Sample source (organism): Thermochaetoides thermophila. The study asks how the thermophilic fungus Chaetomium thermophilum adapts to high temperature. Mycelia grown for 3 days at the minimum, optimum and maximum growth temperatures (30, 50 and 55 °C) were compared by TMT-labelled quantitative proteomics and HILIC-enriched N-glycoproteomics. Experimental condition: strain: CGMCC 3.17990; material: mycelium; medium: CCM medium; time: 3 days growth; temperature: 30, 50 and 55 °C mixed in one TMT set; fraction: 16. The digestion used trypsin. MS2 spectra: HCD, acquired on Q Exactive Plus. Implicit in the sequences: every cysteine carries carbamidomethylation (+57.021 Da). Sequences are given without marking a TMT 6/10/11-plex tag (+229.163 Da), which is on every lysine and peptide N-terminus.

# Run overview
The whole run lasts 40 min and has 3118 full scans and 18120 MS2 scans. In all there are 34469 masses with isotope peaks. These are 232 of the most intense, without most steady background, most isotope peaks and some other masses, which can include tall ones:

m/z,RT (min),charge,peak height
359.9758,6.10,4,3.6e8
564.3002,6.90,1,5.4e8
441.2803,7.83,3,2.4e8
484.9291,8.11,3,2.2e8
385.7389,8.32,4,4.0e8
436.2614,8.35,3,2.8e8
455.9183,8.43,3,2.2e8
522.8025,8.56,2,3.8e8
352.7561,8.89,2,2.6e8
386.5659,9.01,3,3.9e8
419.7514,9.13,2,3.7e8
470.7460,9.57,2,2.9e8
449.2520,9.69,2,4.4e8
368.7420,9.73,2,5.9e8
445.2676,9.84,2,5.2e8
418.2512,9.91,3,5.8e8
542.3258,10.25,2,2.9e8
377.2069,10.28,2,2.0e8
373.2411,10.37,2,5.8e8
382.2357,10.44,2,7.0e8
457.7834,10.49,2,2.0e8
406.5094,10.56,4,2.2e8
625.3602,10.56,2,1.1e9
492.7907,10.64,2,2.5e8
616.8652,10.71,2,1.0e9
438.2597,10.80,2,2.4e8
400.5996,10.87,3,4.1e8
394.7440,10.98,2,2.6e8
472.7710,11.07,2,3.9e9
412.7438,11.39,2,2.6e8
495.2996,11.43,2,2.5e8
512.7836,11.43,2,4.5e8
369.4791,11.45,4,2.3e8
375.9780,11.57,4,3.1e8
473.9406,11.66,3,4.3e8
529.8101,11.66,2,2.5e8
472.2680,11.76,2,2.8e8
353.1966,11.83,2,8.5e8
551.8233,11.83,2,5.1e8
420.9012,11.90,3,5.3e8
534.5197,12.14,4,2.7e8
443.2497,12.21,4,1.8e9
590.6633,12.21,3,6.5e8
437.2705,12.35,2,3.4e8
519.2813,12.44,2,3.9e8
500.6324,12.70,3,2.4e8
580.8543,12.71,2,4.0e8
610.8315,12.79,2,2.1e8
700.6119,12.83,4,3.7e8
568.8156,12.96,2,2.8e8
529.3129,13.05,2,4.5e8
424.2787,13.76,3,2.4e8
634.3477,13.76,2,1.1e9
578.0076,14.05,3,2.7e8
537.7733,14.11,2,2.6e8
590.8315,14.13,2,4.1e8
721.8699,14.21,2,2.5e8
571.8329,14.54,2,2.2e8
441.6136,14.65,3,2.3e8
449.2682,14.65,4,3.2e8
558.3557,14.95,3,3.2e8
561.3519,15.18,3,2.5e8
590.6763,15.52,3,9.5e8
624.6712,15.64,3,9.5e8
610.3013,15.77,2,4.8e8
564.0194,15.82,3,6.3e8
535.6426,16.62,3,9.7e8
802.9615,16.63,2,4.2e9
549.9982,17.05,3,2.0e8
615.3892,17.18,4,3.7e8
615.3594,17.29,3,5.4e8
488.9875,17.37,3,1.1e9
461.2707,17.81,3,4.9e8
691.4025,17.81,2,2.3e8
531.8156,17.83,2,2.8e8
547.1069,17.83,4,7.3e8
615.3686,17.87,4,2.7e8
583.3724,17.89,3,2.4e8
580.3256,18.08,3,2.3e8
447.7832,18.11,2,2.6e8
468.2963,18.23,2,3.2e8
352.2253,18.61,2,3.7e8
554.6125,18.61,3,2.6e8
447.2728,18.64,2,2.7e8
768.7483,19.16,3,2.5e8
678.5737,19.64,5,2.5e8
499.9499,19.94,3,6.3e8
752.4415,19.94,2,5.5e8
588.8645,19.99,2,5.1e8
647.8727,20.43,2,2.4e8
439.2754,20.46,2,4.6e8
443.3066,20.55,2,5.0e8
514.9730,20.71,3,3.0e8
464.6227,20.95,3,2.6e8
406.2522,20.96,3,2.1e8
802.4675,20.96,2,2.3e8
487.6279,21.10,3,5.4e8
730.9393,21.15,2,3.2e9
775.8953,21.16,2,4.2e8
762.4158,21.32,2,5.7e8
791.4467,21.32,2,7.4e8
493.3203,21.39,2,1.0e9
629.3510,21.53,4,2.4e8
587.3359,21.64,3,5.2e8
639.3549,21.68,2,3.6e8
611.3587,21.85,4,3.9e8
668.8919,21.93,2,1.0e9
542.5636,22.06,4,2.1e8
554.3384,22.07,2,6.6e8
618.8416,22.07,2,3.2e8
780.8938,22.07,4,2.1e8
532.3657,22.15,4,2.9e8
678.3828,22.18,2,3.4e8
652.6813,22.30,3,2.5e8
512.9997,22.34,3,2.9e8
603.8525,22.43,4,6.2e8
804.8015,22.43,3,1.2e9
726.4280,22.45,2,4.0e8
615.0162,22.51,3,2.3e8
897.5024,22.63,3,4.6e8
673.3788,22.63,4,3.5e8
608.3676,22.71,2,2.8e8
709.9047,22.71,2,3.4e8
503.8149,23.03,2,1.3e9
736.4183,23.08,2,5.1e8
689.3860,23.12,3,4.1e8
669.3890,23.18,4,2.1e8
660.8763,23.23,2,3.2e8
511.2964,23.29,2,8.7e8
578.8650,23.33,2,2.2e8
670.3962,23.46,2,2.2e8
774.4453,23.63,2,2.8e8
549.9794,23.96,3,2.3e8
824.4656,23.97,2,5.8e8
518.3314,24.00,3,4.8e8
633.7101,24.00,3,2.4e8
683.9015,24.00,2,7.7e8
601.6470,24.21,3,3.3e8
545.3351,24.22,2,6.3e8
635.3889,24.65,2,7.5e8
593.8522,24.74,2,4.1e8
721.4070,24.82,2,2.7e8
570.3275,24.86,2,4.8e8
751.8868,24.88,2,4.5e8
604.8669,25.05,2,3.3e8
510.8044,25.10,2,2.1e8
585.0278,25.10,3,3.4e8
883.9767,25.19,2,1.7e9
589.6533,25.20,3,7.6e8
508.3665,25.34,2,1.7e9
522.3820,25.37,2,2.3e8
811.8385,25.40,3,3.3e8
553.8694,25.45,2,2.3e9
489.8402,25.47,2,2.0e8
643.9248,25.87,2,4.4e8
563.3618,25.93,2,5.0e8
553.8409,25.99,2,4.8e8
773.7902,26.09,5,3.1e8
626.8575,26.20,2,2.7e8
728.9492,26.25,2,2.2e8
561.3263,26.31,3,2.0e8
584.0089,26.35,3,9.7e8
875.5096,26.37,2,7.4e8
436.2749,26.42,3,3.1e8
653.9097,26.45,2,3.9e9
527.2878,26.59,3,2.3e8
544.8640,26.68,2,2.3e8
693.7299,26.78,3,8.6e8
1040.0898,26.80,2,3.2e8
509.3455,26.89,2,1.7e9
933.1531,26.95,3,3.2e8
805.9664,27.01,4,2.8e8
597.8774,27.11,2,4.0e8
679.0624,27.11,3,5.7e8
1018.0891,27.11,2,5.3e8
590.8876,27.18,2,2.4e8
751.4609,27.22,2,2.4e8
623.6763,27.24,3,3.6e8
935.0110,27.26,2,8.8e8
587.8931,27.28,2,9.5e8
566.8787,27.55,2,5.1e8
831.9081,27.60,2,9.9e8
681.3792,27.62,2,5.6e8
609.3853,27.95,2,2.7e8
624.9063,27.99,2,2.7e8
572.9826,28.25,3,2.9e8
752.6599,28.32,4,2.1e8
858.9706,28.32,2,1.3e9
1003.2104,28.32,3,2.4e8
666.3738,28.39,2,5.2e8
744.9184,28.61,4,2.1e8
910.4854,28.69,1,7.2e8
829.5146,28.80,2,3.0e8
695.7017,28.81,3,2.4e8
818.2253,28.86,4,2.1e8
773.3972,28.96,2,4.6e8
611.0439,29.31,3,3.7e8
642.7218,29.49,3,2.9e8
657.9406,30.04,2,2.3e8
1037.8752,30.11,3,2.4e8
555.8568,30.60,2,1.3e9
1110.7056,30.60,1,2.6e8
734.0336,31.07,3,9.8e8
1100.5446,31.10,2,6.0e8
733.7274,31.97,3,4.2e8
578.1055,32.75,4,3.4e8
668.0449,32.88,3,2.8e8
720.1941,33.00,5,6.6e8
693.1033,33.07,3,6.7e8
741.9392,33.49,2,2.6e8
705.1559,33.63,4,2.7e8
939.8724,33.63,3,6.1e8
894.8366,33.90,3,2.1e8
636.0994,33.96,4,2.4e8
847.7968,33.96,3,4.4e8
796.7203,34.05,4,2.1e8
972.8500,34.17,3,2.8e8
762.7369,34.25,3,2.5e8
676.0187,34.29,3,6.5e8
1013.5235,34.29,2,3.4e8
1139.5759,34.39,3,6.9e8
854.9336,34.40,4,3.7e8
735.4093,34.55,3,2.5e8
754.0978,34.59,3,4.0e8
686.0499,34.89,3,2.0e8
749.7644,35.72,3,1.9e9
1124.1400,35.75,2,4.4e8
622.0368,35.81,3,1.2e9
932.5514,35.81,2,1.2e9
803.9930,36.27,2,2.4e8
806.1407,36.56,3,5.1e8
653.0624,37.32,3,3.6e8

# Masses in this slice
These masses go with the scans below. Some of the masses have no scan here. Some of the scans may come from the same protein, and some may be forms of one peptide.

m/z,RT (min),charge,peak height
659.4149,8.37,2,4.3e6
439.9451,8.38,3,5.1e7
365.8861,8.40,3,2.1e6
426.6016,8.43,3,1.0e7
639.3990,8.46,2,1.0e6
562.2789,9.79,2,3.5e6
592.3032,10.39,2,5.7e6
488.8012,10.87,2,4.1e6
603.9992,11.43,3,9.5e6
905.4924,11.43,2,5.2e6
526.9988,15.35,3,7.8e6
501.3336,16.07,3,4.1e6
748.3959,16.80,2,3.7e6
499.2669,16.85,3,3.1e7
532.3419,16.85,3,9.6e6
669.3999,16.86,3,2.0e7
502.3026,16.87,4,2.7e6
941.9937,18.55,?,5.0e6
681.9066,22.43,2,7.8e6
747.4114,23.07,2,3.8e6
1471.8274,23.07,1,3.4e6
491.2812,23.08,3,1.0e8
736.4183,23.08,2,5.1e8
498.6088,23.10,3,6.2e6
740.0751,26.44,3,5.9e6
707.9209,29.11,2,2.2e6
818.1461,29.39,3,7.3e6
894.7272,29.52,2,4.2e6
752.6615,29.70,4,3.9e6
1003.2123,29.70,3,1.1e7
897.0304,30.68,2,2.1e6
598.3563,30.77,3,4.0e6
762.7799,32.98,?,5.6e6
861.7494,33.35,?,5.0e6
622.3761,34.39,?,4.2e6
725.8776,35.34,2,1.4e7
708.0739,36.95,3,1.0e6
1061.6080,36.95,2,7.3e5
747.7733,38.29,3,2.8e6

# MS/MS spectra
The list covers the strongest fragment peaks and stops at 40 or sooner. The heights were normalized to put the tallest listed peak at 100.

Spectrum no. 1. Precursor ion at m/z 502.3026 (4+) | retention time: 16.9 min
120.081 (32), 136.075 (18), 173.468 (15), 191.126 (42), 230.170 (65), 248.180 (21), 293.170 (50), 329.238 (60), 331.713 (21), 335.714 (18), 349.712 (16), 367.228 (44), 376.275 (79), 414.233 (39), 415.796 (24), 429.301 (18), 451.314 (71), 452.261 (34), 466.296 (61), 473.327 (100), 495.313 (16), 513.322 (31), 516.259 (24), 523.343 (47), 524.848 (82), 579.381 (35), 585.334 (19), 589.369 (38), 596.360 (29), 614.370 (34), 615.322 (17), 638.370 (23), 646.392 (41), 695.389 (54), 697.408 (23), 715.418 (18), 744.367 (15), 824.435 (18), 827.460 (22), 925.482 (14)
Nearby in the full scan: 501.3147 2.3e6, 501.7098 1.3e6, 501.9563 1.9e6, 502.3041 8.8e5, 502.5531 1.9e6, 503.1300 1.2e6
Best hit: VPSTTNEFAKPK (0.99)
Protein: Large ribosomal subunit protein uL15/eL18 domain-containing protein (CTHT_0072180, G0SFU6, Chaetomium thermophilum)
Identified fragments:
- 473.33: y2+
- 524.85: y5++
- 376.28: y1+
- 451.31: y4++
- 230.17: intact tag
- 329.24: b1+
- 646.39: y7++
- 589.37: y6++
- 614.37: b4+
- 120.08: immonium F
- 513.32: b3+
- 596.36: b4-H2O+
- 415.80: y3++
- 697.41: b5-H2O+
- 429.30: internal AK
- 715.42: b5+
- 495.31: b3-H2O+

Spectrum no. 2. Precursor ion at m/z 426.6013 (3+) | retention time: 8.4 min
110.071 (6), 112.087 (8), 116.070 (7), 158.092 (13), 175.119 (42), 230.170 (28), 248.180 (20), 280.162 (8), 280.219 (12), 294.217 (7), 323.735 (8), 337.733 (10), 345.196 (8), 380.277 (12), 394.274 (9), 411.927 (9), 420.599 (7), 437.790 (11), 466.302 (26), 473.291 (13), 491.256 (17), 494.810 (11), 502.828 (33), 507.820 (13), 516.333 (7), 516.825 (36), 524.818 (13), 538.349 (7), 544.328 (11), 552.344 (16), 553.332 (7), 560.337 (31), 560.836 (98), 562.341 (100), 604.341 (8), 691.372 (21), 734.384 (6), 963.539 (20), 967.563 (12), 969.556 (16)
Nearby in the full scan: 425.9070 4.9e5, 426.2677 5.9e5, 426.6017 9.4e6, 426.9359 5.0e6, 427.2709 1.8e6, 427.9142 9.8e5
Best hit: KSLSGTAR (0.99)
Protein: non-specific serine/threonine protein kinase (CTHT_0045140, G0S9A6, Chaetomium thermophilum)
Identified fragments:
- 175.12: y1+
- 516.83: b6++
- 230.17: intact tag
- 466.30: b5++
- 691.37: y7+
- 491.26: y5+
- 552.34: b7++
- 158.09: y1-NH3+
- 507.82: b6-H2O++
- 437.79: b4++
- 337.73: b2++
- 394.27: b3++
- 112.09: immonium R-NH3
- 604.34: y6+
- 294.22: b1++
- 420.60: prec-H2O+++

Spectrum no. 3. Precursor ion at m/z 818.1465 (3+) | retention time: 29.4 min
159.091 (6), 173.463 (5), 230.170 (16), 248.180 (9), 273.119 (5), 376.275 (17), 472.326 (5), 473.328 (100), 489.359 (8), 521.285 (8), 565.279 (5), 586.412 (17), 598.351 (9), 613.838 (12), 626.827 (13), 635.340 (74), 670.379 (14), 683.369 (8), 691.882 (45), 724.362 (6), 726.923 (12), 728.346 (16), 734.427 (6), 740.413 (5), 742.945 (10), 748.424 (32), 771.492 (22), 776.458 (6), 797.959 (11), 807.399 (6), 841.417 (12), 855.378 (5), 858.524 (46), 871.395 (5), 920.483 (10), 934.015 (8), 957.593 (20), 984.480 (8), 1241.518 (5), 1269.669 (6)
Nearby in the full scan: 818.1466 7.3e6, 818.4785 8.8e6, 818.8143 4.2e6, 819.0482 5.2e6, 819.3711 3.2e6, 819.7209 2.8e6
Best hit: none found

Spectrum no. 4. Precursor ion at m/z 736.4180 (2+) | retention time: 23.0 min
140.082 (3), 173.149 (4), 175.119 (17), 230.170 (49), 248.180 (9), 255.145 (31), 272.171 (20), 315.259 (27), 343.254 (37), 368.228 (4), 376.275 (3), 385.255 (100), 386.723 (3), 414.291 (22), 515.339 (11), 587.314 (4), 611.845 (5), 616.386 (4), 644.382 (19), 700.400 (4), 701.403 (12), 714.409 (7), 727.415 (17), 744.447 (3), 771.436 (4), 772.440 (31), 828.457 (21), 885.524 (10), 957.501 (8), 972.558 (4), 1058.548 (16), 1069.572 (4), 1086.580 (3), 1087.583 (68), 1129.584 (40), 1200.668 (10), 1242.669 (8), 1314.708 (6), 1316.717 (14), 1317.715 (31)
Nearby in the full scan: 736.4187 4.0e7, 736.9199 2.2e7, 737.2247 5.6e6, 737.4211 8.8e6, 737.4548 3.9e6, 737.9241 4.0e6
Best hit: IATEGALSDLPR (0.99)
Protein: Serine-type endopeptidase-like protein (CTHT_0008160, G0RZZ4, Chaetomium thermophilum)
Identified fragments:
- 385.26: y3+
- 1087.58: b9+
- 230.17: intact tag
- 1129.58: y11+
- 343.25: b1+
- 772.44: b6+
- 255.15: y2-NH3+
- 315.26: a1+
- 414.29: b2+
- 828.46: y8+
- 272.17: y2+
- 644.38: b4+
- 175.12: y1+
- 727.42: prec-H2O++
- 1058.55: y10+
- 701.40: b5+
- 515.34: b3+
- 885.52: b7+
- 1200.67: b10+
- 957.50: y9+
- 700.40: y6+
- 771.44: y7+
- 368.23: y3-NH3+
- 1069.57: b9-H2O+
- 972.56: b8+
- 616.39: a4+
- 587.31: y5+
- 744.45: a6+

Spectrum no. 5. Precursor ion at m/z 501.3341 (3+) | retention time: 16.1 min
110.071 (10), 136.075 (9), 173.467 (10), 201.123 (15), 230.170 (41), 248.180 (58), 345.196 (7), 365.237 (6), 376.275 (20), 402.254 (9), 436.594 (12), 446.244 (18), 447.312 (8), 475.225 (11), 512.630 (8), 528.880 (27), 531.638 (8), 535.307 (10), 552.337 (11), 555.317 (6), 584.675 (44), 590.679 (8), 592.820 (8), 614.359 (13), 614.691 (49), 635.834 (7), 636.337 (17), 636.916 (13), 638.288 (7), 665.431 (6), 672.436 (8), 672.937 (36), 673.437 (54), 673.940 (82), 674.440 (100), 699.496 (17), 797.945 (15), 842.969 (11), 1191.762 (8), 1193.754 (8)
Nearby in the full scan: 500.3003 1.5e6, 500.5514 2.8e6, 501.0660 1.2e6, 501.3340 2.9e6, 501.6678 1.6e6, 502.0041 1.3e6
Best hit: TDKPLLK (0.90)
Protein: 60S ribosomal protein L2-like protein (CTHT_0023090, G0S4P8, Chaetomium thermophilum)
Identified fragments:
- 230.17: intact tag
- 528.88: y5++
- 376.28: y1+
- 446.24: b2+
- 699.50: y4+
- 402.25: b3++

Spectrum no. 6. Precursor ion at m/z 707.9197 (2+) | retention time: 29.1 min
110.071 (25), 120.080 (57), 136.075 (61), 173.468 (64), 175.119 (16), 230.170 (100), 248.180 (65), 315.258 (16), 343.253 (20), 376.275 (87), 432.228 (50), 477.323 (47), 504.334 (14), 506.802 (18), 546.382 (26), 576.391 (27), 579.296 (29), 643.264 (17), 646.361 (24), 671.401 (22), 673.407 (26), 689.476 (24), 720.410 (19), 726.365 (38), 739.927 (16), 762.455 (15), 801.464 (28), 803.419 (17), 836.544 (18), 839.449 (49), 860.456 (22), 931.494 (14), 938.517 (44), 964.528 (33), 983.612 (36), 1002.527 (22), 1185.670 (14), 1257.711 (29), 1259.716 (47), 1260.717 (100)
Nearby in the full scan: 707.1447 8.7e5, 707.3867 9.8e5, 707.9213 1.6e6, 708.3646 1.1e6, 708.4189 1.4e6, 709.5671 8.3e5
Best hit: SDFFLVTK (0.99)
Protein: D-arabinose 1-dehydrogenase [NAD(P)+]-like protein (CTHT_0046510, G0S9N3, Chaetomium thermophilum)
Identified fragments:
- 230.17: intact tag
- 376.28: y1+
- 120.08: immonium F
- 432.23: b2+
- 839.45: b5+
- 477.32: y2+
- 938.52: b6+
- 726.37: b4+
- 983.61: y6+
- 579.30: b3+
- 576.39: y3+
- 689.48: y4+
- 836.54: y5+

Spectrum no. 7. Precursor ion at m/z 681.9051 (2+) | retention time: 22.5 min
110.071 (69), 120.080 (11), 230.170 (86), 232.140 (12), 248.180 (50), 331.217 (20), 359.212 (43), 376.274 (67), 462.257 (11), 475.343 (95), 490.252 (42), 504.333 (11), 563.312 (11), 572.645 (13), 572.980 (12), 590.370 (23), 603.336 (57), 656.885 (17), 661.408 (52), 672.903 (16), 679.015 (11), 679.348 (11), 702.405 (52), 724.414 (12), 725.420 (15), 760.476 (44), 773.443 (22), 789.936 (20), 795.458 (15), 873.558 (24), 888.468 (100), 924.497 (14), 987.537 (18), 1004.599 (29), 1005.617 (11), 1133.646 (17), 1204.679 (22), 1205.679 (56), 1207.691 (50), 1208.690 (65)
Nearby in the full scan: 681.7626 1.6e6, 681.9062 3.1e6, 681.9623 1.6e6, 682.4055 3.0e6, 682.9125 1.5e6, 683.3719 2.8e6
Best hit: EMLVADVK (0.99)
Protein: Putative mitochondrial chaperone protein (CTHT_0056430, G0SC96, Chaetomium thermophilum)
Identified fragments:
- 888.47: b6+
- 475.34: y2+
- 230.17: intact tag
- 376.27: y1+
- 603.34: b3+
- 702.41: b4+
- 661.41: y4+
- 760.48: y5+
- 359.21: b1+
- 490.25: b2+
- 1004.60: y7+
- 873.56: y6+
- 590.37: y3+
- 773.44: b5+
- 331.22: a1+
- 987.54: b7+
- 672.90: prec-H2O++
- 462.26: a2+

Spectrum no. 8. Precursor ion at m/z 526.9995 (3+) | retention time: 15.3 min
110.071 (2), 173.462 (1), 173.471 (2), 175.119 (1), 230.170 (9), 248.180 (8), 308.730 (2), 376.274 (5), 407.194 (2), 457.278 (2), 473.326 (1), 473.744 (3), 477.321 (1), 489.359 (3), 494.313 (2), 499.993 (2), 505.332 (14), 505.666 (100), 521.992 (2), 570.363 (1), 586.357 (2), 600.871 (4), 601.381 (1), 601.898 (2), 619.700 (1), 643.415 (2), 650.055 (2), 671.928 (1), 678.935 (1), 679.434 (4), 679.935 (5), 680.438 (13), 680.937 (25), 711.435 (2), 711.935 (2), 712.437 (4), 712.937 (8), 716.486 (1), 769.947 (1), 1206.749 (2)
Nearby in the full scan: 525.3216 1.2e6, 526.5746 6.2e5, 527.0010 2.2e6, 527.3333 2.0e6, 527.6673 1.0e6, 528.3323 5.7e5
Best hit: M[+15.9949]KENLLK (0.90)
Protein: Serine-type endopeptidase-like protein (CTHT_0008160, G0RZZ4, Chaetomium thermophilum)
Identified fragments:
- 505.67: prec-CH4SO+++
- 230.17: intact tag
- 376.27: y1+
- 489.36: y2+
- 601.90: y6++
- 716.49: y4+

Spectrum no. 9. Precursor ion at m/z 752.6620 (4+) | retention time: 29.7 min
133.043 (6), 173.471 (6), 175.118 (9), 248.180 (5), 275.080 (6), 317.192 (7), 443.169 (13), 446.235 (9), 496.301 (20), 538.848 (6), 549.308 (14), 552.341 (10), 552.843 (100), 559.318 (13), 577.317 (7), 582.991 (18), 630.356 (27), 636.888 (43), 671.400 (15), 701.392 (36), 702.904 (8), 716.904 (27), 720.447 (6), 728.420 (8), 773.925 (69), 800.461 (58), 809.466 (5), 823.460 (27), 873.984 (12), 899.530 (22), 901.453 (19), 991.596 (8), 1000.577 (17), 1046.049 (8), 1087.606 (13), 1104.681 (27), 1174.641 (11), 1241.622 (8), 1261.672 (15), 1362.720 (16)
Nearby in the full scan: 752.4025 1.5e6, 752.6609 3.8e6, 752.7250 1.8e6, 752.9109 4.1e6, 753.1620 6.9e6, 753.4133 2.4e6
Best hit: EKGFAIPACNVTSSSTVVAALEAAR (0.98)
Protein: Fructose-bisphosphate aldolase (CTHT_0050360, G0SD09, Chaetomium thermophilum)
Identified fragments:
- 552.84: b6++
- 773.93: b10++
- 800.46: y8+
- 636.89: b8++
- 701.39: y7+
- 1104.68: b6+
- 716.90: b9++
- 823.46: b11++
- 630.36: y6+
- 899.53: y9+
- 496.30: b5++
- 1000.58: y10+
- 1362.72: y14+
- 1261.67: y13+
- 1087.61: y11+
- 443.17: internal PACN
- 559.32: y5+
- 873.98: b12++
- 1174.64: y12+
- 446.24: y4+
- 175.12: y1+
- 1046.05: b16-H2O++
- 991.60: b5+
- 317.19: y3+
- 133.04: immonium C(cam)
- 275.08: internal CN

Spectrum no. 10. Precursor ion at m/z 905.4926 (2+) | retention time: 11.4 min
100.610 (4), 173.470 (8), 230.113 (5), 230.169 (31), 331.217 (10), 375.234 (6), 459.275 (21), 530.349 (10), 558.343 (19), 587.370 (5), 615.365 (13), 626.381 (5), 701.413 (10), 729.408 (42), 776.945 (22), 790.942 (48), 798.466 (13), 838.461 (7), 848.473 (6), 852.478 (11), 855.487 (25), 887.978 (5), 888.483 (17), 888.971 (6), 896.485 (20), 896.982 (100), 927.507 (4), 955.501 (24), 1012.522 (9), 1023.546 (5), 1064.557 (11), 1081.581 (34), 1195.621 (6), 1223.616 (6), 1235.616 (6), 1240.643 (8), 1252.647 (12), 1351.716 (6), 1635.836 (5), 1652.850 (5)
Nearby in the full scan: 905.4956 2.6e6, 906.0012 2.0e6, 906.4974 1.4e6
Best hit: TQVGNPEGPNKPN (0.99)
Protein: Fructose-bisphosphate aldolase (CTHT_0050360, G0SD09, Chaetomium thermophilum)
Identified fragments:
- 896.98: prec-NH3++
- 790.94: b11++
- 729.41: b5+
- 1081.58: y8+
- 230.17: intact tag
- 855.49: y6+
- 955.50: b7+
- 459.28: b2+
- 896.49: prec-H2O++
- 558.34: b3+
- 798.47: y5+
- 615.37: b4+
- 1252.65: y10+
- 1064.56: y8-NH3+
- 852.48: internal PEGPNK
- 331.22: b1+
- 530.35: a3+
- 701.41: y4+
- 1012.52: b8+
- 838.46: y6-NH3+
- 1351.72: y11+
- 1223.62: b10+
- 1235.62: y10-NH3+
- 1195.62: y9+
- 587.37: y3+
- 626.38: internal GPNK
- 230.11: y2+
- 927.51: a7+

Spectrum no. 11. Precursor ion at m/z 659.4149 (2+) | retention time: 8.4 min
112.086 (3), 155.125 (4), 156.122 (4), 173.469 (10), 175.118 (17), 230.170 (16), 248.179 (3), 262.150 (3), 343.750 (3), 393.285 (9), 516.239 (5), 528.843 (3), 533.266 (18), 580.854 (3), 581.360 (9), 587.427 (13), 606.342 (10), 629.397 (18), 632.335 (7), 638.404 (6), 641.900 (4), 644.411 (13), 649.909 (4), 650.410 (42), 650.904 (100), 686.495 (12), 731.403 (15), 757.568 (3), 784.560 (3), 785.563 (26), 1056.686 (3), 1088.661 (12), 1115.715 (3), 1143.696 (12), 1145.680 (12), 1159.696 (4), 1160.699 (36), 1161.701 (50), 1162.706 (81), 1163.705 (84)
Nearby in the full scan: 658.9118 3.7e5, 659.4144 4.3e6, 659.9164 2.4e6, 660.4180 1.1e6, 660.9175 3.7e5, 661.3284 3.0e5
Best hit: KVVPSSSR (0.99)
Protein: 60S ribosomal protein L2-like protein (CTHT_0023090, G0S4P8, Chaetomium thermophilum)
Identified fragments:
- 650.90: prec-NH3++
- 650.41: prec-H2O++
- 785.56: b3+
- 533.27: y5+
- 175.12: y1+
- 230.17: intact tag
- 731.40: y7+
- 587.43: b1+
- 686.50: b2+
- 632.34: y6+
- 516.24: y5-NH3+
- 757.57: a3+
- 1056.69: b6+
- 112.09: immonium R-NH3
- 528.84: b6++
- 262.15: y2+

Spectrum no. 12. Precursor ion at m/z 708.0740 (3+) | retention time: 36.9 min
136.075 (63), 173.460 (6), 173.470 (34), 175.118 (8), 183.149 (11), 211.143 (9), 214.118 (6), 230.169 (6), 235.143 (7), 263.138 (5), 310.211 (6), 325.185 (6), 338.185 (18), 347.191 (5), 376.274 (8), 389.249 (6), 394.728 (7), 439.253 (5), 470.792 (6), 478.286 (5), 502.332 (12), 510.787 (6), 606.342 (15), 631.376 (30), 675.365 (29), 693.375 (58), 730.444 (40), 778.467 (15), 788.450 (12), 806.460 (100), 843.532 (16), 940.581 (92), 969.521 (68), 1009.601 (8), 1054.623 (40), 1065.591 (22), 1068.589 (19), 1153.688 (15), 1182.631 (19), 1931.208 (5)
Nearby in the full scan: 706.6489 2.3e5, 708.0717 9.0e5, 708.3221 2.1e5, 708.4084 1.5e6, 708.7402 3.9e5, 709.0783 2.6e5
Best hit: TFQSLYVNPLVEILTR (0.99)
Protein: Altered inheritance of mitochondria protein 6 (CTHT_0066120, G0SGF3, Chaetomium thermophilum)
Identified fragments:
- 806.46: b5+
- 940.58: y8+
- 969.52: b6+
- 136.08: immonium Y
- 693.38: b4+
- 1054.62: y9+
- 730.44: y6+
- 631.38: y5+
- 675.37: b4-H2O+
- 1182.63: b8+
- 1068.59: b7+
- 843.53: y7+
- 606.34: b3+
- 778.47: a5+
- 1153.69: y10+
- 502.33: y4+
- 788.45: b5-H2O+
- 183.15: internal PL-CO
- 211.14: internal PL
- 175.12: y1+
- 235.14: internal YV-CO
- 214.12: internal VN
- 389.25: y3+
- 470.79: y8++
- 230.17: intact tag
- 325.19: internal NPL
- 310.21: internal PLV
- 478.29: b2+
- 263.14: internal YV
- 439.25: internal PLVE

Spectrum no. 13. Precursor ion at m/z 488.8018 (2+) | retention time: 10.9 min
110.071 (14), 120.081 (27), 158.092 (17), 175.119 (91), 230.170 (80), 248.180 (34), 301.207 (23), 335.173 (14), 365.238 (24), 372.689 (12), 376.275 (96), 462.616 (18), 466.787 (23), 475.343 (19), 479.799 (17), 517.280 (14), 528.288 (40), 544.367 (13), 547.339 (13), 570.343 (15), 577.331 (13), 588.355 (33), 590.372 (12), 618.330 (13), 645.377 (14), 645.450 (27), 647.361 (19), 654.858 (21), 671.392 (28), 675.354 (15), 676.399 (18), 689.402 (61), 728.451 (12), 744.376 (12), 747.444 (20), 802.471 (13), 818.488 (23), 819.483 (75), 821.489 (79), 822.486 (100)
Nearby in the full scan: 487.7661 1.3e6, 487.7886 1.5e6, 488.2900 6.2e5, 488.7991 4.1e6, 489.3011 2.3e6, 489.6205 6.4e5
Best hit: AVSTTIR (0.80)
Protein: Nitrilase-like protein (CTHT_0015530, G0S207, Chaetomium thermophilum), if the peptide is right
Identified fragments:
- 175.12: y1+
- 230.17: intact tag
- 689.40: b5+
- 588.36: b4+
- 671.39: b5-H2O+
- 301.21: b1+
- 676.40: y6+
- 479.80: prec-H2O++
- 158.09: y1-NH3+
- 570.34: b4-H2O+
- 577.33: y5+

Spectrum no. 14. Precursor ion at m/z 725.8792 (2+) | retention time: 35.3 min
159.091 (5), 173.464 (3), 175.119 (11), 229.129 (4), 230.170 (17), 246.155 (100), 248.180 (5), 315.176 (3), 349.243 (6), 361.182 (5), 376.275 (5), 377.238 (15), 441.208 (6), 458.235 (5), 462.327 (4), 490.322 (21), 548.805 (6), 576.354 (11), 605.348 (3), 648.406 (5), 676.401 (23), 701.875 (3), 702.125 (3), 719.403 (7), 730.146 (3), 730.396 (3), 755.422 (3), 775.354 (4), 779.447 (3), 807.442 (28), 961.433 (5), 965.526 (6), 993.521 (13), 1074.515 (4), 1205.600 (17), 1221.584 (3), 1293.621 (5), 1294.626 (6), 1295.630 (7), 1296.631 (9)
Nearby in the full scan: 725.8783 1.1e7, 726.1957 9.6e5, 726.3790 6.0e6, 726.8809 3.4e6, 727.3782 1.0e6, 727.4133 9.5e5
Best hit: FLWMWPN[+0.9840]AR (0.99)
Protein: methylcrotonoyl-CoA carboxylase (CTHT_0013320, G0S1E6, Chaetomium thermophilum)
Identified fragments:
- 246.16: y2+
- 807.44: b4+
- 676.40: b3+
- 490.32: b2+
- 1205.60: b7+
- 230.17: intact tag
- 377.24: b1+
- 993.52: b5+
- 175.12: y1+
- 441.21: y4-NH3+
- 965.53: a5+
- 349.24: a1+
- 458.24: y4+
- 961.43: y7+
- 361.18: y3+
- 159.09: immonium W
- 648.41: a3+
- 1074.52: y8+
- 229.13: y2-NH3+
- 775.35: y6+
- 462.33: a2+
- 779.45: a4+

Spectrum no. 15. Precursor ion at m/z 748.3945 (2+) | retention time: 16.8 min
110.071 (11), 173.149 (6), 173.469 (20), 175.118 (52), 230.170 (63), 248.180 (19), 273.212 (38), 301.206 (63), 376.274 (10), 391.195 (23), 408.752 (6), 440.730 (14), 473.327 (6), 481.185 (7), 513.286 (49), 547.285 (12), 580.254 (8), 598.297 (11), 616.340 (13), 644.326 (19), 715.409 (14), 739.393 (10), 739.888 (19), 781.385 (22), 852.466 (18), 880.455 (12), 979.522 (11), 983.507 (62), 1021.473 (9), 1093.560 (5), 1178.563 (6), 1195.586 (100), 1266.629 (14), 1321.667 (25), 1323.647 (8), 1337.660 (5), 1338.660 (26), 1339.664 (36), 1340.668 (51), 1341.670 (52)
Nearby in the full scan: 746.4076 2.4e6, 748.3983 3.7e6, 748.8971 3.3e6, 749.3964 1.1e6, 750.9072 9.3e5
Best hit: APDMHVVNLDR (0.99)
Protein: Large ribosomal subunit protein uL15/eL18 domain-containing protein (CTHT_0072180, G0SFU6, Chaetomium thermophilum)
Identified fragments:
- 1195.59: y10+
- 301.21: b1+
- 230.17: intact tag
- 983.51: y8+
- 175.12: y1+
- 513.29: b3+
- 273.21: a1+
- 1321.67: b10+
- 391.20: b5++
- 781.39: b5+
- 644.33: b4+
- 739.89: prec-NH3++
- 852.47: y7+
- 440.73: b6++
- 715.41: y6+
- 616.34: y5+
- 880.46: b6+
- 547.29: b8++
- 598.30: y10++
- 110.07: immonium H
- 979.52: b7+
- 739.39: prec-H2O++
- 580.25: internal PDMHV
- 481.19: internal PDMH
- 1178.56: y10-NH3+
- 1093.56: b8+

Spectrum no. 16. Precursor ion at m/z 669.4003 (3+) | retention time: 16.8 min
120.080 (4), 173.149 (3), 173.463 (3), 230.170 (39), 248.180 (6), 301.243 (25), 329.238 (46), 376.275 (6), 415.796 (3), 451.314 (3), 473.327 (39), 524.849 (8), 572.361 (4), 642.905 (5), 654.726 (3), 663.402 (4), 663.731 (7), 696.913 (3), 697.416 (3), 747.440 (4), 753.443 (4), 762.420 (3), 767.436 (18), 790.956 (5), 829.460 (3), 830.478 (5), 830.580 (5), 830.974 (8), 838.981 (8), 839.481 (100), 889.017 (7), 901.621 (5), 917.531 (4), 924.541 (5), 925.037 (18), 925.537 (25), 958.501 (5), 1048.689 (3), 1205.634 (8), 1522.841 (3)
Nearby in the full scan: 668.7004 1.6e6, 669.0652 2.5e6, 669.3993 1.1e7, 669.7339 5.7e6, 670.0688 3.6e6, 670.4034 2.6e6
Same neutral mass as scan 1, in a different charge state and at about the same time. The peaks in common include scan 1's b1+, y1+, y2+, y3++, y4++ and y5++.
Best hit: VPSTTNEFAKPK (0.99)
Protein: Large ribosomal subunit protein uL15/eL18 domain-containing protein (CTHT_0072180, G0SFU6, Chaetomium thermophilum)
Identified fragments:
- 839.48: y11++
- 329.24: b1+
- 230.17: intact tag
- 473.33: y2+
- 301.24: a1+
- 767.44: b10++
- 830.97: y11-NH3++
- 524.85: y5++
- 663.73: prec-H2O+++ isotope
- 376.28: y1+
- 901.62: y4+
- 830.48: y11-H2O++
- 958.50: b7+
- 830.58: y3+
- 790.96: y10++
- 747.44: y9++
- 663.40: prec-H2O+++
- 120.08: immonium F
- 829.46: b6+
- 1048.69: y5+
- 415.80: y3++
- 451.31: y4++
- 697.42: y8++ isotope
- 696.91: y8++

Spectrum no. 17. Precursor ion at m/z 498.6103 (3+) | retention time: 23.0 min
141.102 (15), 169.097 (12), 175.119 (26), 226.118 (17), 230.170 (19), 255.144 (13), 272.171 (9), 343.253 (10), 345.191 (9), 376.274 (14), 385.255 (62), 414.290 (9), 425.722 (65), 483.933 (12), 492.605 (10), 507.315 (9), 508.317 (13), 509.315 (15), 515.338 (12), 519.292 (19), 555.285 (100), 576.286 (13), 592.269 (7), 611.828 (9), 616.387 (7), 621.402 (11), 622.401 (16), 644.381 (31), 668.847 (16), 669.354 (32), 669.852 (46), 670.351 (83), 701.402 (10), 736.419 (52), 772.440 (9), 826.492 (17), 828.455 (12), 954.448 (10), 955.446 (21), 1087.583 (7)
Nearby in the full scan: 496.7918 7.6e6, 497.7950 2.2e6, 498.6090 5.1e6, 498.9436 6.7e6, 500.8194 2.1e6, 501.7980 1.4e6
Against scan 4, the neutral mass is about 21.99 Da heavier. Recurring here: scan 4's b2+, b3+, b4+, b5+, b6+, y1+, y2+ and y3+.
Best hit: IATEGALSDLPR with a sodium ion in place of a proton (+21.982 Da) (unlocalised) (0.90)
Protein: Serine-type endopeptidase-like protein (CTHT_0008160, G0RZZ4, Chaetomium thermophilum)
Identified fragments:
- 425.72: y8++
- 385.26: y3+
- 644.38: b4+
- 175.12: y1+
- 230.17: intact tag
- 255.14: y2-NH3+
- 576.29: y11++
- 515.34: b3+
- 701.40: b5+
- 492.61: prec-H2O+++
- 343.25: b1+
- 772.44: b6+
- 272.17: y2+
- 414.29: b2+
- 616.39: a4+
- 592.27: y5-NH3+

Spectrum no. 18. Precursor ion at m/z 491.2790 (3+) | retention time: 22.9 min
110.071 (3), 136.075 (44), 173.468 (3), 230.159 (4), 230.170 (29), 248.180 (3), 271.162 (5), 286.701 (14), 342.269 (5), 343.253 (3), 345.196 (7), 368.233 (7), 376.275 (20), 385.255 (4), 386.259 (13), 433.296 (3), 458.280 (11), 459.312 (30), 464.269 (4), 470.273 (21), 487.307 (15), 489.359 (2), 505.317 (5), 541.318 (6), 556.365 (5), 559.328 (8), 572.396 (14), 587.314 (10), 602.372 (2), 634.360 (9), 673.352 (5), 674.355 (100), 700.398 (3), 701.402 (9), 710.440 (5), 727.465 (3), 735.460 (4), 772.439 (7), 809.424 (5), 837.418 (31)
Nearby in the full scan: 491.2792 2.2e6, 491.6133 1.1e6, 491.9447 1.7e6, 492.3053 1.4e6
Same neutral mass as scan 4, in a different charge state and at about the same time. Recurring here: scan 4's b1+, b5+, b6+, y3+, y5+ and y6+.
Best hit: IATEGALSDLPR (0.90)
Protein: Serine-type endopeptidase-like protein (CTHT_0008160, G0RZZ4, Chaetomium thermophilum)
Identified fragments:
- 230.17: intact tag
- 587.31: y5+
- 701.40: b5+
- 772.44: b6+
- 368.23: y3-NH3+
- 385.26: y3+
- 700.40: y6+
- 343.25: b1+

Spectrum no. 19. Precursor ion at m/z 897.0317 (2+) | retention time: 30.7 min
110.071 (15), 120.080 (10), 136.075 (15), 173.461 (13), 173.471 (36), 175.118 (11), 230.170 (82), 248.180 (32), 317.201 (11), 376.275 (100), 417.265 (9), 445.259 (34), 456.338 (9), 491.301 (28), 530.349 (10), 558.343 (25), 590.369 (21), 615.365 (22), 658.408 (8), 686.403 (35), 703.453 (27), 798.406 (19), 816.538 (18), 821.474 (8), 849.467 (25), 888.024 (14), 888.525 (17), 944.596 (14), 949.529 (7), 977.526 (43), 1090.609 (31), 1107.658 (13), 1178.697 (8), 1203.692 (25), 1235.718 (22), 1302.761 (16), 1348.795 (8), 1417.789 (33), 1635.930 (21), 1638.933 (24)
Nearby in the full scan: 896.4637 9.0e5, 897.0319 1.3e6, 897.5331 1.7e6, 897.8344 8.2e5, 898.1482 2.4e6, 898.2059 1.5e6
Best hit: SGALGAYQLLVDK (0.99)
Protein: Mediator of RNA polymerase II transcription subunit 4 (MED4, G0S7Z4, Chaetomium thermophilum)
Identified fragments:
- 376.28: y1+
- 230.17: intact tag
- 977.53: b8+
- 686.40: b6+
- 445.26: b3+
- 1417.79: b12+
- 1090.61: b9+
- 491.30: y2+
- 703.45: y4+
- 558.34: b4+
- 849.47: b7+
- 1203.69: b10+
- 615.37: b5+
- 1235.72: y9+
- 590.37: y3+
- 816.54: y5+
- 888.53: prec-NH3++
- 1302.76: b11+
- 136.08: immonium Y
- 944.60: y6+
- 888.02: prec-H2O++
- 1107.66: y7+
- 317.20: b1+
- 530.35: a4+
- 417.27: a3+
- 1178.70: y8+
- 821.47: a7+
- 1348.80: y10+
- 658.41: a6+
- 949.53: a8+

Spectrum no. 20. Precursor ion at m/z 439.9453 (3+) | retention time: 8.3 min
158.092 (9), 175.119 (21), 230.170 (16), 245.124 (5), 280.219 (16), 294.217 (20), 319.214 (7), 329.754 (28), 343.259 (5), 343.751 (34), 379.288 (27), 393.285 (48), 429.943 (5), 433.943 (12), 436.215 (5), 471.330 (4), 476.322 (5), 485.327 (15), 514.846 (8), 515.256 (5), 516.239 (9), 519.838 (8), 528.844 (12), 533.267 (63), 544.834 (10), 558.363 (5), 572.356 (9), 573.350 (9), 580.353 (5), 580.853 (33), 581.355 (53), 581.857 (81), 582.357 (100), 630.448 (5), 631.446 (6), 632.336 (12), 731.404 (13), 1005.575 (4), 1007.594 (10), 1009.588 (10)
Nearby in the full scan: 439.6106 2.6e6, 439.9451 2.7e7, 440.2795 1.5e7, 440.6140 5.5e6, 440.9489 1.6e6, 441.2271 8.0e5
Same neutral mass as scan 11, at another charge and at about the same time. Shared peaks include that scan's b6++, y1+, y5+, y6+ and y7+.
Best hit: KVVPSSSR (0.99)
Protein: 60S ribosomal protein L2-like protein (CTHT_0023090, G0S4P8, Chaetomium thermophilum)
Identified fragments:
- 533.27: y5+
- 393.29: b3++
- 343.75: b2++
- 175.12: y1+
- 294.22: b1++
- 230.17: intact tag
- 485.33: b5++
- 731.40: y7+
- 528.84: b6++
- 632.34: y6+
- 433.94: prec-H2O+++
- 516.24: y5-NH3+
- 572.36: b7++
- 158.09: y1-NH3+
- 519.84: b6-H2O++
- 515.26: y5-H2O+
- 436.22: y4+
- 476.32: b5-H2O++
- 245.12: y2-NH3+

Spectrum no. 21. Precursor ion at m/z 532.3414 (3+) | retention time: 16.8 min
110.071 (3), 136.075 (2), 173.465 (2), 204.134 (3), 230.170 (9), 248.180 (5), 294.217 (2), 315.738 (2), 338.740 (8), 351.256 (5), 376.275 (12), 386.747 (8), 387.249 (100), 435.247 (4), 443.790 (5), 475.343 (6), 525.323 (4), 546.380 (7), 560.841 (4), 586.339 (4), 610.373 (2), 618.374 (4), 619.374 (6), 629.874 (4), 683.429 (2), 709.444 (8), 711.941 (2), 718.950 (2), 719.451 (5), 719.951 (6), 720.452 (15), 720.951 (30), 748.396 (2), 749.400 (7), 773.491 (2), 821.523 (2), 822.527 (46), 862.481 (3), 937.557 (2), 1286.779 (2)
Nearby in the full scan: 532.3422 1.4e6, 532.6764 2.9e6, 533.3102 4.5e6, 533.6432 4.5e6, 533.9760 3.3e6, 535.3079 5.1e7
Best hit: KAN[+0.9840]IYAVK (0.99)
Protein: Serine-type endopeptidase-like protein (CTHT_0008160, G0RZZ4, Chaetomium thermophilum)
Identified fragments:
- 387.25: b3++
- 822.53: y5+
- 376.28: y1+
- 230.17: intact tag
- 709.44: y4+
- 546.38: y3+
- 475.34: y2+
- 443.79: b4++
- 560.84: b6++
- 525.32: b5++
- 136.08: immonium Y
- 773.49: b3+
- 937.56: y6+
- 610.37: b7++
- 294.22: b1++

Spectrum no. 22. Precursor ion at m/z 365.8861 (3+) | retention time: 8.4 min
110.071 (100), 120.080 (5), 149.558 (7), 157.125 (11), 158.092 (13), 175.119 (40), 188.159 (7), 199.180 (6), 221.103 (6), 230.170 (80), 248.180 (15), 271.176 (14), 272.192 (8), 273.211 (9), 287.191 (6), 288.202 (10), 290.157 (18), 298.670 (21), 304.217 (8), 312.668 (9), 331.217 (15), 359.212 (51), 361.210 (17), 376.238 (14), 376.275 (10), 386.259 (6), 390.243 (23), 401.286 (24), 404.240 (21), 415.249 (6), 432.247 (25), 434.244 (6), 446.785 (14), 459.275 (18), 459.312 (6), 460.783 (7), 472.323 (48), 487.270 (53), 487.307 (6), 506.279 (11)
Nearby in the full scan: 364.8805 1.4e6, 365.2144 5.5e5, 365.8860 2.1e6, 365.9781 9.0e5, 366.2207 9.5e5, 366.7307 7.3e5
Best hit: EQHALIR (0.99)
Protein: Nucleolar GTP-binding protein 1 (NOG1, G0S8F1, Chaetomium thermophilum)
Identified fragments:
- 110.07: immonium H
- 230.17: intact tag
- 487.27: b2+
- 359.21: b1+
- 472.32: y4+
- 175.12: y1+
- 401.29: y3+
- 459.28: a2+
- 331.22: a1+
- 271.18: y2-NH3+
- 158.09: y1-NH3+
- 288.20: y2+
- 312.67: b3++

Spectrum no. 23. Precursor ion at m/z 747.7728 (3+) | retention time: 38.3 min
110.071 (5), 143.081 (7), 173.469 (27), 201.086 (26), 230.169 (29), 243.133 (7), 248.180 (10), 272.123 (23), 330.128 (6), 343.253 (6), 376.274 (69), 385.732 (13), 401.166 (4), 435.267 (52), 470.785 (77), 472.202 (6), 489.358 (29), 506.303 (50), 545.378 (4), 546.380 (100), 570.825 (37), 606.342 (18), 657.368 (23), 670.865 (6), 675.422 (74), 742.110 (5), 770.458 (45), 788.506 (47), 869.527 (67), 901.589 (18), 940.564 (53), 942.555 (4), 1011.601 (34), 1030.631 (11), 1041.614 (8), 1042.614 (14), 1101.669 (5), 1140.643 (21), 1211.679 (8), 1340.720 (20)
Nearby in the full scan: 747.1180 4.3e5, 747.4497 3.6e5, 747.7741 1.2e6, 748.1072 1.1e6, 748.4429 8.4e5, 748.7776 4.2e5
Best hit: LAQDLVAAEAELLEGLK (0.99)
Protein: Mediator of RNA polymerase II transcription subunit 4 (MED4, G0S7Z4, Chaetomium thermophilum)
Identified fragments:
- 546.38: y3+
- 675.42: y4+
- 376.27: y1+
- 869.53: b6+
- 940.56: b7+
- 788.51: y5+
- 770.46: b5+
- 1011.60: b8+
- 489.36: y2+
- 230.17: intact tag
- 201.09: internal AE
- 272.12: internal AAE
- 1140.64: b9+
- 1340.72: b11+
- 901.59: y6+
- 1030.63: y7+
- 1211.68: b10+
- 243.13: internal EL
- 143.08: internal AA
- 343.25: b1+
- 330.13: internal EAE
- 1101.67: y8+
- 401.17: internal AEAE

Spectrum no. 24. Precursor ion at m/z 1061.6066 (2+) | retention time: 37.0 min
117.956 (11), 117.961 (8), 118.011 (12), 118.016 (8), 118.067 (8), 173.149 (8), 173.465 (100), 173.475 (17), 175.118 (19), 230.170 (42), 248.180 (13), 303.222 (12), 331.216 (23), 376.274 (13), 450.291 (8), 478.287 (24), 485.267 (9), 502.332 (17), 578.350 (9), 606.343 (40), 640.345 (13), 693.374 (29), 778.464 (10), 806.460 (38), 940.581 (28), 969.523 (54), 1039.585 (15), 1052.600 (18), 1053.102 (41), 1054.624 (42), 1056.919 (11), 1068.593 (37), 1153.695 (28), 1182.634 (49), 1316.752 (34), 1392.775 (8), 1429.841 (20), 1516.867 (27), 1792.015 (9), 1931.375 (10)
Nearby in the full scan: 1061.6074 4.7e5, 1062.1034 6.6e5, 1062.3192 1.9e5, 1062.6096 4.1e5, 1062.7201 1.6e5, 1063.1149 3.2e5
The same neutral mass as scan 12, at another charge and at about the same time. The peaks in common include scan 12's b6+, b7+, b8+, y1+, y4+, y8+, y9+ and y10+.
Best hit: TFQSLYVNPLVEILTR (0.99)
Protein: Altered inheritance of mitochondria protein 6 (CTHT_0066120, G0SGF3, Chaetomium thermophilum)
Identified fragments:
- 969.52: b6+
- 1182.63: b8+
- 230.17: intact tag
- 1054.62: y9+
- 1053.10: prec-NH3++
- 606.34: b3+
- 806.46: b5+
- 1068.59: b7+
- 1316.75: y11+
- 693.37: b4+
- 940.58: y8+
- 1153.70: y10+
- 1516.87: y13+
- 478.29: b2+
- 331.22: b1+
- 1429.84: y12+
- 175.12: y1+
- 1052.60: prec-H2O++
- 502.33: y4+
- 303.22: a1+
- 778.46: a5+
- 578.35: a3+
- 1792.02: y15+
- 450.29: a2+
- 1392.78: b10+

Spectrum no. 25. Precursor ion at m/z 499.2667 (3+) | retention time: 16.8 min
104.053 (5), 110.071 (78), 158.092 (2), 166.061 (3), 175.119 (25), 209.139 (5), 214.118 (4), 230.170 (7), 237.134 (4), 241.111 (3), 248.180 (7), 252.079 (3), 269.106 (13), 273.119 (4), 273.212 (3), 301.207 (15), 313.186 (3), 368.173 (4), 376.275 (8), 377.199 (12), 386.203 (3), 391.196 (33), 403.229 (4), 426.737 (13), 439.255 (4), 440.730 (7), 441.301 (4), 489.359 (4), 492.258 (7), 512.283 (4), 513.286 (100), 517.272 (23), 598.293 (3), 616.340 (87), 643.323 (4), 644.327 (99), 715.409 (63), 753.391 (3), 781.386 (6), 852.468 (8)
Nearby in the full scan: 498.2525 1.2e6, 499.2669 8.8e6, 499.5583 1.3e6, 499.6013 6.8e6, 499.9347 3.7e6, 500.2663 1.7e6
The same neutral mass as scan 15, at another charge and at about the same time. Shared peaks include scan 15's b5+, b5++, b6++, y1+, y5+, y6+, y7+ and y10++.
Best hit: APDMHVVNLDR (0.99)
Protein: Large ribosomal subunit protein uL15/eL18 domain-containing protein (CTHT_0072180, G0SFU6, Chaetomium thermophilum)
Identified fragments:
- 513.29: b3+
- 644.33: b4+
- 616.34: y5+
- 110.07: immonium H
- 715.41: y6+
- 391.20: b5++
- 175.12: y1+
- 517.27: y4+
- 301.21: b1+
- 269.11: internal MH
- 426.74: y7++
- 852.47: y7+
- 230.17: intact tag
- 440.73: b6++
- 492.26: y8++
- 781.39: b5+
- 104.05: immonium M
- 209.14: internal HV-CO
- 368.17: internal MHV
- 403.23: y3+
- 214.12: internal VN
- 237.13: internal HV
- 273.12: y2-NH3+
- 273.21: a1+
- 241.11: internal MH-CO
- 386.20: y3-NH3+
- 313.19: internal VVN
- 753.39: a5+
- 598.29: y10++
- 158.09: y1-NH3+

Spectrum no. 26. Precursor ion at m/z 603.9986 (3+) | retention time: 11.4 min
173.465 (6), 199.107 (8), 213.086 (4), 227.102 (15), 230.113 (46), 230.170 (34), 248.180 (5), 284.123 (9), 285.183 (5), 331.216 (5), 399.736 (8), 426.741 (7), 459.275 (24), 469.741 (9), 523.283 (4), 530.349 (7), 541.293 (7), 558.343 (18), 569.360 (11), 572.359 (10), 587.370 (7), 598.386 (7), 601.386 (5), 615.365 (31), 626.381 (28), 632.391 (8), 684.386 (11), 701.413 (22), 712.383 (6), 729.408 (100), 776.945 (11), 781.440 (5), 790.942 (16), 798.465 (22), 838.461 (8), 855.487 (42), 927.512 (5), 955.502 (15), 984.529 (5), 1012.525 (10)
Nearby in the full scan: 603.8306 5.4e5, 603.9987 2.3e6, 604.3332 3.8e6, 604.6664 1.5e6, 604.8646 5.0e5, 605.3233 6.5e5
Same neutral mass as scan 10, in a different charge state and at about the same time. Shared peaks include scan 10's b7+, b8+, b11++, y2+, y3+, y4+, y5+ and y6+.
Best hit: TQVGNPEGPNKPN (0.99)
Protein: Fructose-bisphosphate aldolase (CTHT_0050360, G0SD09, Chaetomium thermophilum)
Identified fragments:
- 729.41: b5+
- 230.11: y2+
- 855.49: y6+
- 230.17: intact tag
- 615.37: b4+
- 626.38: internal GPNK
- 459.28: b2+
- 701.41: y4+
- 798.47: y5+
- 558.34: b3+
- 790.94: b11++
- 227.10: internal PE
- 955.50: b7+
- 684.39: y4-NH3+
- 569.36: y3-H2O+
- 1012.53: b8+
- 284.12: internal PEG
- 199.11: internal PE-CO
- 838.46: y6-NH3+
- 399.74: y5++
- 587.37: y3+
- 541.29: y8++
- 530.35: a3+
- 712.38: b5-NH3+
- 927.51: a7+
- 781.44: y5-NH3+
- 331.22: b1+
- 984.53: y7+
- 213.09: y2-NH3+

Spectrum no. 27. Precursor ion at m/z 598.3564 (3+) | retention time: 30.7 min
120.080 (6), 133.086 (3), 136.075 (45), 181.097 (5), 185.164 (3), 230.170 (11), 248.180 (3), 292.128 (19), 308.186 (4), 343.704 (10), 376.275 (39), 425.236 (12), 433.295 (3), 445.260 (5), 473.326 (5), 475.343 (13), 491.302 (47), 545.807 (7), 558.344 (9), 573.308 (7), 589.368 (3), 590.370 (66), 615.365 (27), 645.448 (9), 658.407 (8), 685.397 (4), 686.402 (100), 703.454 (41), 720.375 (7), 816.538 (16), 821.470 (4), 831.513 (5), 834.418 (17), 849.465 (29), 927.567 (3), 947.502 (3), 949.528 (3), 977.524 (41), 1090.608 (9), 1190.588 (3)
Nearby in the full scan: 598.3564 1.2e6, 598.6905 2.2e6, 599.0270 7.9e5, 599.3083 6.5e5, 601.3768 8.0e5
Same neutral mass as scan 19, in a different charge state and at about the same time. Shared peaks include scan 19's b7+, b8+, b9+, y1+, y2+, y3+, y4+ and y5+.
Best hit: SGALGAYQLLVDK (0.99)
Protein: Mediator of RNA polymerase II transcription subunit 4 (MED4, G0S7Z4, Chaetomium thermophilum)
Identified fragments:
- 686.40: b6+
- 590.37: y3+
- 491.30: y2+
- 136.08: immonium Y
- 703.45: y4+
- 977.52: b8+
- 376.28: y1+
- 849.47: b7+
- 615.37: b5+
- 292.13: internal YQ
- 816.54: y5+
- 230.17: intact tag
- 1090.61: b9+
- 558.34: b4+
- 658.41: a6+
- 445.26: b3+
- 821.47: a7+
- 949.53: a8+
- 927.57: y6-NH3+

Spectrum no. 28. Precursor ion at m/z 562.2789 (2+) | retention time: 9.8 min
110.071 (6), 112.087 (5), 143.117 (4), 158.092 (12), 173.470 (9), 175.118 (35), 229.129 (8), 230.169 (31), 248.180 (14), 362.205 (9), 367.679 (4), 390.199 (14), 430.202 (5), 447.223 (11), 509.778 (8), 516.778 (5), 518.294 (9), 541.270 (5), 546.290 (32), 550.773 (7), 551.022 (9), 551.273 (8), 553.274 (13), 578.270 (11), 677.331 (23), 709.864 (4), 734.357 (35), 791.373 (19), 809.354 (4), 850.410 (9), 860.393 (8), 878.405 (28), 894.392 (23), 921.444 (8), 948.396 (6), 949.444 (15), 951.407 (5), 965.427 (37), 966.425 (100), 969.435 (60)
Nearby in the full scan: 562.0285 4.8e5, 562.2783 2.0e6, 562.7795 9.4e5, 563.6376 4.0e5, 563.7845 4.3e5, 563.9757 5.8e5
Best hit: CGVMGGSAR (0.99)
Protein: 3-dehydrosphinganine reductase (CTHT_0022810, G0S4H2, Chaetomium thermophilum)
Identified fragments:
- 175.12: y1+
- 734.36: b5+
- 546.29: b3+
- 230.17: intact tag
- 878.41: b7+
- 677.33: b4+
- 791.37: b6+
- 949.44: b8+
- 390.20: b1+
- 553.27: prec-H2O++
- 158.09: y1-NH3+
- 578.27: y6+
- 447.22: b2+
- 518.29: a3+
- 850.41: a7+
- 362.21: a1+
- 921.44: a8+
- 229.13: y2-NH3+
- 860.39: b7-H2O+
- 430.20: y5-NH3+
- 112.09: immonium R-NH3
- 367.68: y8++

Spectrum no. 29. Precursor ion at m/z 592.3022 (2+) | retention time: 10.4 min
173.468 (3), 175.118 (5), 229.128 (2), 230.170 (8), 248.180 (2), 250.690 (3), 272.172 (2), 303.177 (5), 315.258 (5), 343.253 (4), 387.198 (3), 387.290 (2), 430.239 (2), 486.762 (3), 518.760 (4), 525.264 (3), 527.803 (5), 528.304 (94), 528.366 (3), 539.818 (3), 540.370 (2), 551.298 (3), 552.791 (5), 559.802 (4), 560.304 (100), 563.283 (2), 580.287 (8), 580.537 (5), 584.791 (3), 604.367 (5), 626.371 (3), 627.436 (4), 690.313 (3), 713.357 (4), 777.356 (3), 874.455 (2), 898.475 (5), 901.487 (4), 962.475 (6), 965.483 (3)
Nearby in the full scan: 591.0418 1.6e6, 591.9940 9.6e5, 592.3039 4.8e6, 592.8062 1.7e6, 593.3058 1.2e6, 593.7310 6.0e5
Best hit: LM[+15.9949]AETM[+15.9949]AR (0.90)
Protein: methylcrotonoyl-CoA carboxylase (CTHT_0013320, G0S1E6, Chaetomium thermophilum)
Identified fragments:
- 560.30: prec-CH4SO++
- 230.17: intact tag
- 175.12: y1+
- 315.26: a1+
- 343.25: b1+
- 777.36: y7-CH4SO+
- 626.37: b4-CH4SO+
- 430.24: y4-CH4SO+
- 229.13: y2-NH3+
- 874.46: b6-CH4SO+

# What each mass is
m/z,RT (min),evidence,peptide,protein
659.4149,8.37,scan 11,KVVPSSSR,60S ribosomal protein L2-like protein (G0S4P8)
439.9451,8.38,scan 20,KVVPSSSR,60S ribosomal protein L2-like protein (G0S4P8)
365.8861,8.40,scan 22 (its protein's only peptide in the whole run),EQHALIR,NOG1 (rests on one peptide)
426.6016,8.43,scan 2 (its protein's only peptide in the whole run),KSLSGTAR,non-specific serine/threonine protein kinase (G0S9A6) (rests on one peptide)
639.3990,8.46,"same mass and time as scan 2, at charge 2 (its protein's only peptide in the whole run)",KSLSGTAR,non-specific serine/threonine protein kinase (G0S9A6) (rests on one peptide)
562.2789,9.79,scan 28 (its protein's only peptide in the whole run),CGVMGGSAR,3-dehydrosphinganine reductase (G0S4H2) (rests on one peptide)
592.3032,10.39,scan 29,LM[+15.9949]AETM[+15.9949]AR,methylcrotonoyl-CoA carboxylase (G0S1E6)
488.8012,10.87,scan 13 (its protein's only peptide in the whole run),AVSTTIR (uncertain),"Nitrilase-like protein (G0S207), if the peptide is right (rests on one peptide)"
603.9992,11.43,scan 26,TQVGNPEGPNKPN,Fructose-bisphosphate aldolase (G0SD09)
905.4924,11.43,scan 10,TQVGNPEGPNKPN,Fructose-bisphosphate aldolase (G0SD09)
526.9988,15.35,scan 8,M[+15.9949]KENLLK,Serine-type endopeptidase-like protein (G0RZZ4)
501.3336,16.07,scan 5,TDKPLLK,60S ribosomal protein L2-like protein (G0S4P8)
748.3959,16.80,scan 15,APDMHVVNLDR,Large ribosomal subunit protein uL15/eL18 domain-containing protein (G0SFU6)
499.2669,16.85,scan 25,APDMHVVNLDR,Large ribosomal subunit protein uL15/eL18 domain-containing protein (G0SFU6)
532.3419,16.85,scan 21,KAN[+0.9840]IYAVK,Serine-type endopeptidase-like protein (G0RZZ4)
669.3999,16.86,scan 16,VPSTTNEFAKPK,Large ribosomal subunit protein uL15/eL18 domain-containing protein (G0SFU6)
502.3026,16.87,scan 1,VPSTTNEFAKPK,Large ribosomal subunit protein uL15/eL18 domain-containing protein (G0SFU6)
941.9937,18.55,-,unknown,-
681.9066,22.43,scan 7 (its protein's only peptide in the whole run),EMLVADVK,Putative mitochondrial chaperone protein (G0SC96) (rests on one peptide)
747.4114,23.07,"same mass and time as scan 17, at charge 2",IATEGALSDLPR + a sodium ion in place of a proton (+21.982 Da) (site open),Serine-type endopeptidase-like protein (G0RZZ4)
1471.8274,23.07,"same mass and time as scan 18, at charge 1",IATEGALSDLPR,Serine-type endopeptidase-like protein (G0RZZ4)
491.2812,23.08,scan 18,IATEGALSDLPR,Serine-type endopeptidase-like protein (G0RZZ4)
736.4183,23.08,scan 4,IATEGALSDLPR,Serine-type endopeptidase-like protein (G0RZZ4)
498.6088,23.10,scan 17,"IATEGALSDLPR and a sodium ion in place of a proton (+21.982 Da), position not fixed by the fragments",Serine-type endopeptidase-like protein (G0RZZ4)
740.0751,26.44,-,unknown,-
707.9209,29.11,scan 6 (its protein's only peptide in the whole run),SDFFLVTK,D-arabinose 1-dehydrogenase [NAD(P)+]-like protein (G0S9N3) (rests on one peptide)
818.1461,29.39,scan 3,unknown,-
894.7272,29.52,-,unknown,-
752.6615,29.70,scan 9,EKGFAIPACNVTSSSTVVAALEAAR,Fructose-bisphosphate aldolase (G0SD09)
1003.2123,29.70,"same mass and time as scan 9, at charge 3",EKGFAIPACNVTSSSTVVAALEAAR,Fructose-bisphosphate aldolase (G0SD09)
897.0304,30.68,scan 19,SGALGAYQLLVDK,MED4
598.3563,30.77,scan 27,SGALGAYQLLVDK,MED4
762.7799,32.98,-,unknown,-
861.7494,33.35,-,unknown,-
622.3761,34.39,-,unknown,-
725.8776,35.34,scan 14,FLWMWPN[+0.9840]AR,methylcrotonoyl-CoA carboxylase (G0S1E6)
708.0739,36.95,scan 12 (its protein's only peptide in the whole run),TFQSLYVNPLVEILTR,Altered inheritance of mitochondria protein 6 (G0SGF3) (rests on one peptide)
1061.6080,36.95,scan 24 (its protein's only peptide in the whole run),TFQSLYVNPLVEILTR,Altered inheritance of mitochondria protein 6 (G0SGF3) (rests on one peptide)
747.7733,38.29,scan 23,LAQDLVAAEAELLEGLK,MED4

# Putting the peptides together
- Scans 1, 15, 16 and 25: 2 peptides of Large ribosomal subunit protein uL15/eL18 domain-containing protein (CTHT_0072180, G0SFU6, Chaetomium thermophilum). These scans cover residues 120-130 and 287-298 of its 311 residues.
- Scans 4, 8, 17, 18 and 21: 3 peptides of Serine-type endopeptidase-like protein (CTHT_0008160, G0RZZ4, Chaetomium thermophilum). These scans cover residues 241-248 and 423-441 of its 532 residues.
- Scans 5, 11 and 20: 2 peptides of 60S ribosomal protein L2-like protein (CTHT_0023090, G0S4P8, Chaetomium thermophilum). These scans cover residues 156-163 and 175-181 of its 254 residues.
- Scans 9, 10 and 26: 2 peptides of Fructose-bisphosphate aldolase (CTHT_0050360, G0SD09, Chaetomium thermophilum). These scans cover residues 28-52 and 291-303 of its 337 residues.
- Scans 14 and 29: 2 peptides of methylcrotonoyl-CoA carboxylase (CTHT_0013320, G0S1E6, Chaetomium thermophilum). These scans cover residues 107-114 and 521-529 of its 613 residues.
- Scans 19, 23 and 27: 2 peptides of Mediator of RNA polymerase II transcription subunit 4 (MED4, G0S7Z4, Chaetomium thermophilum). These scans cover residues 32-48 and 231-243 of its 341 residues.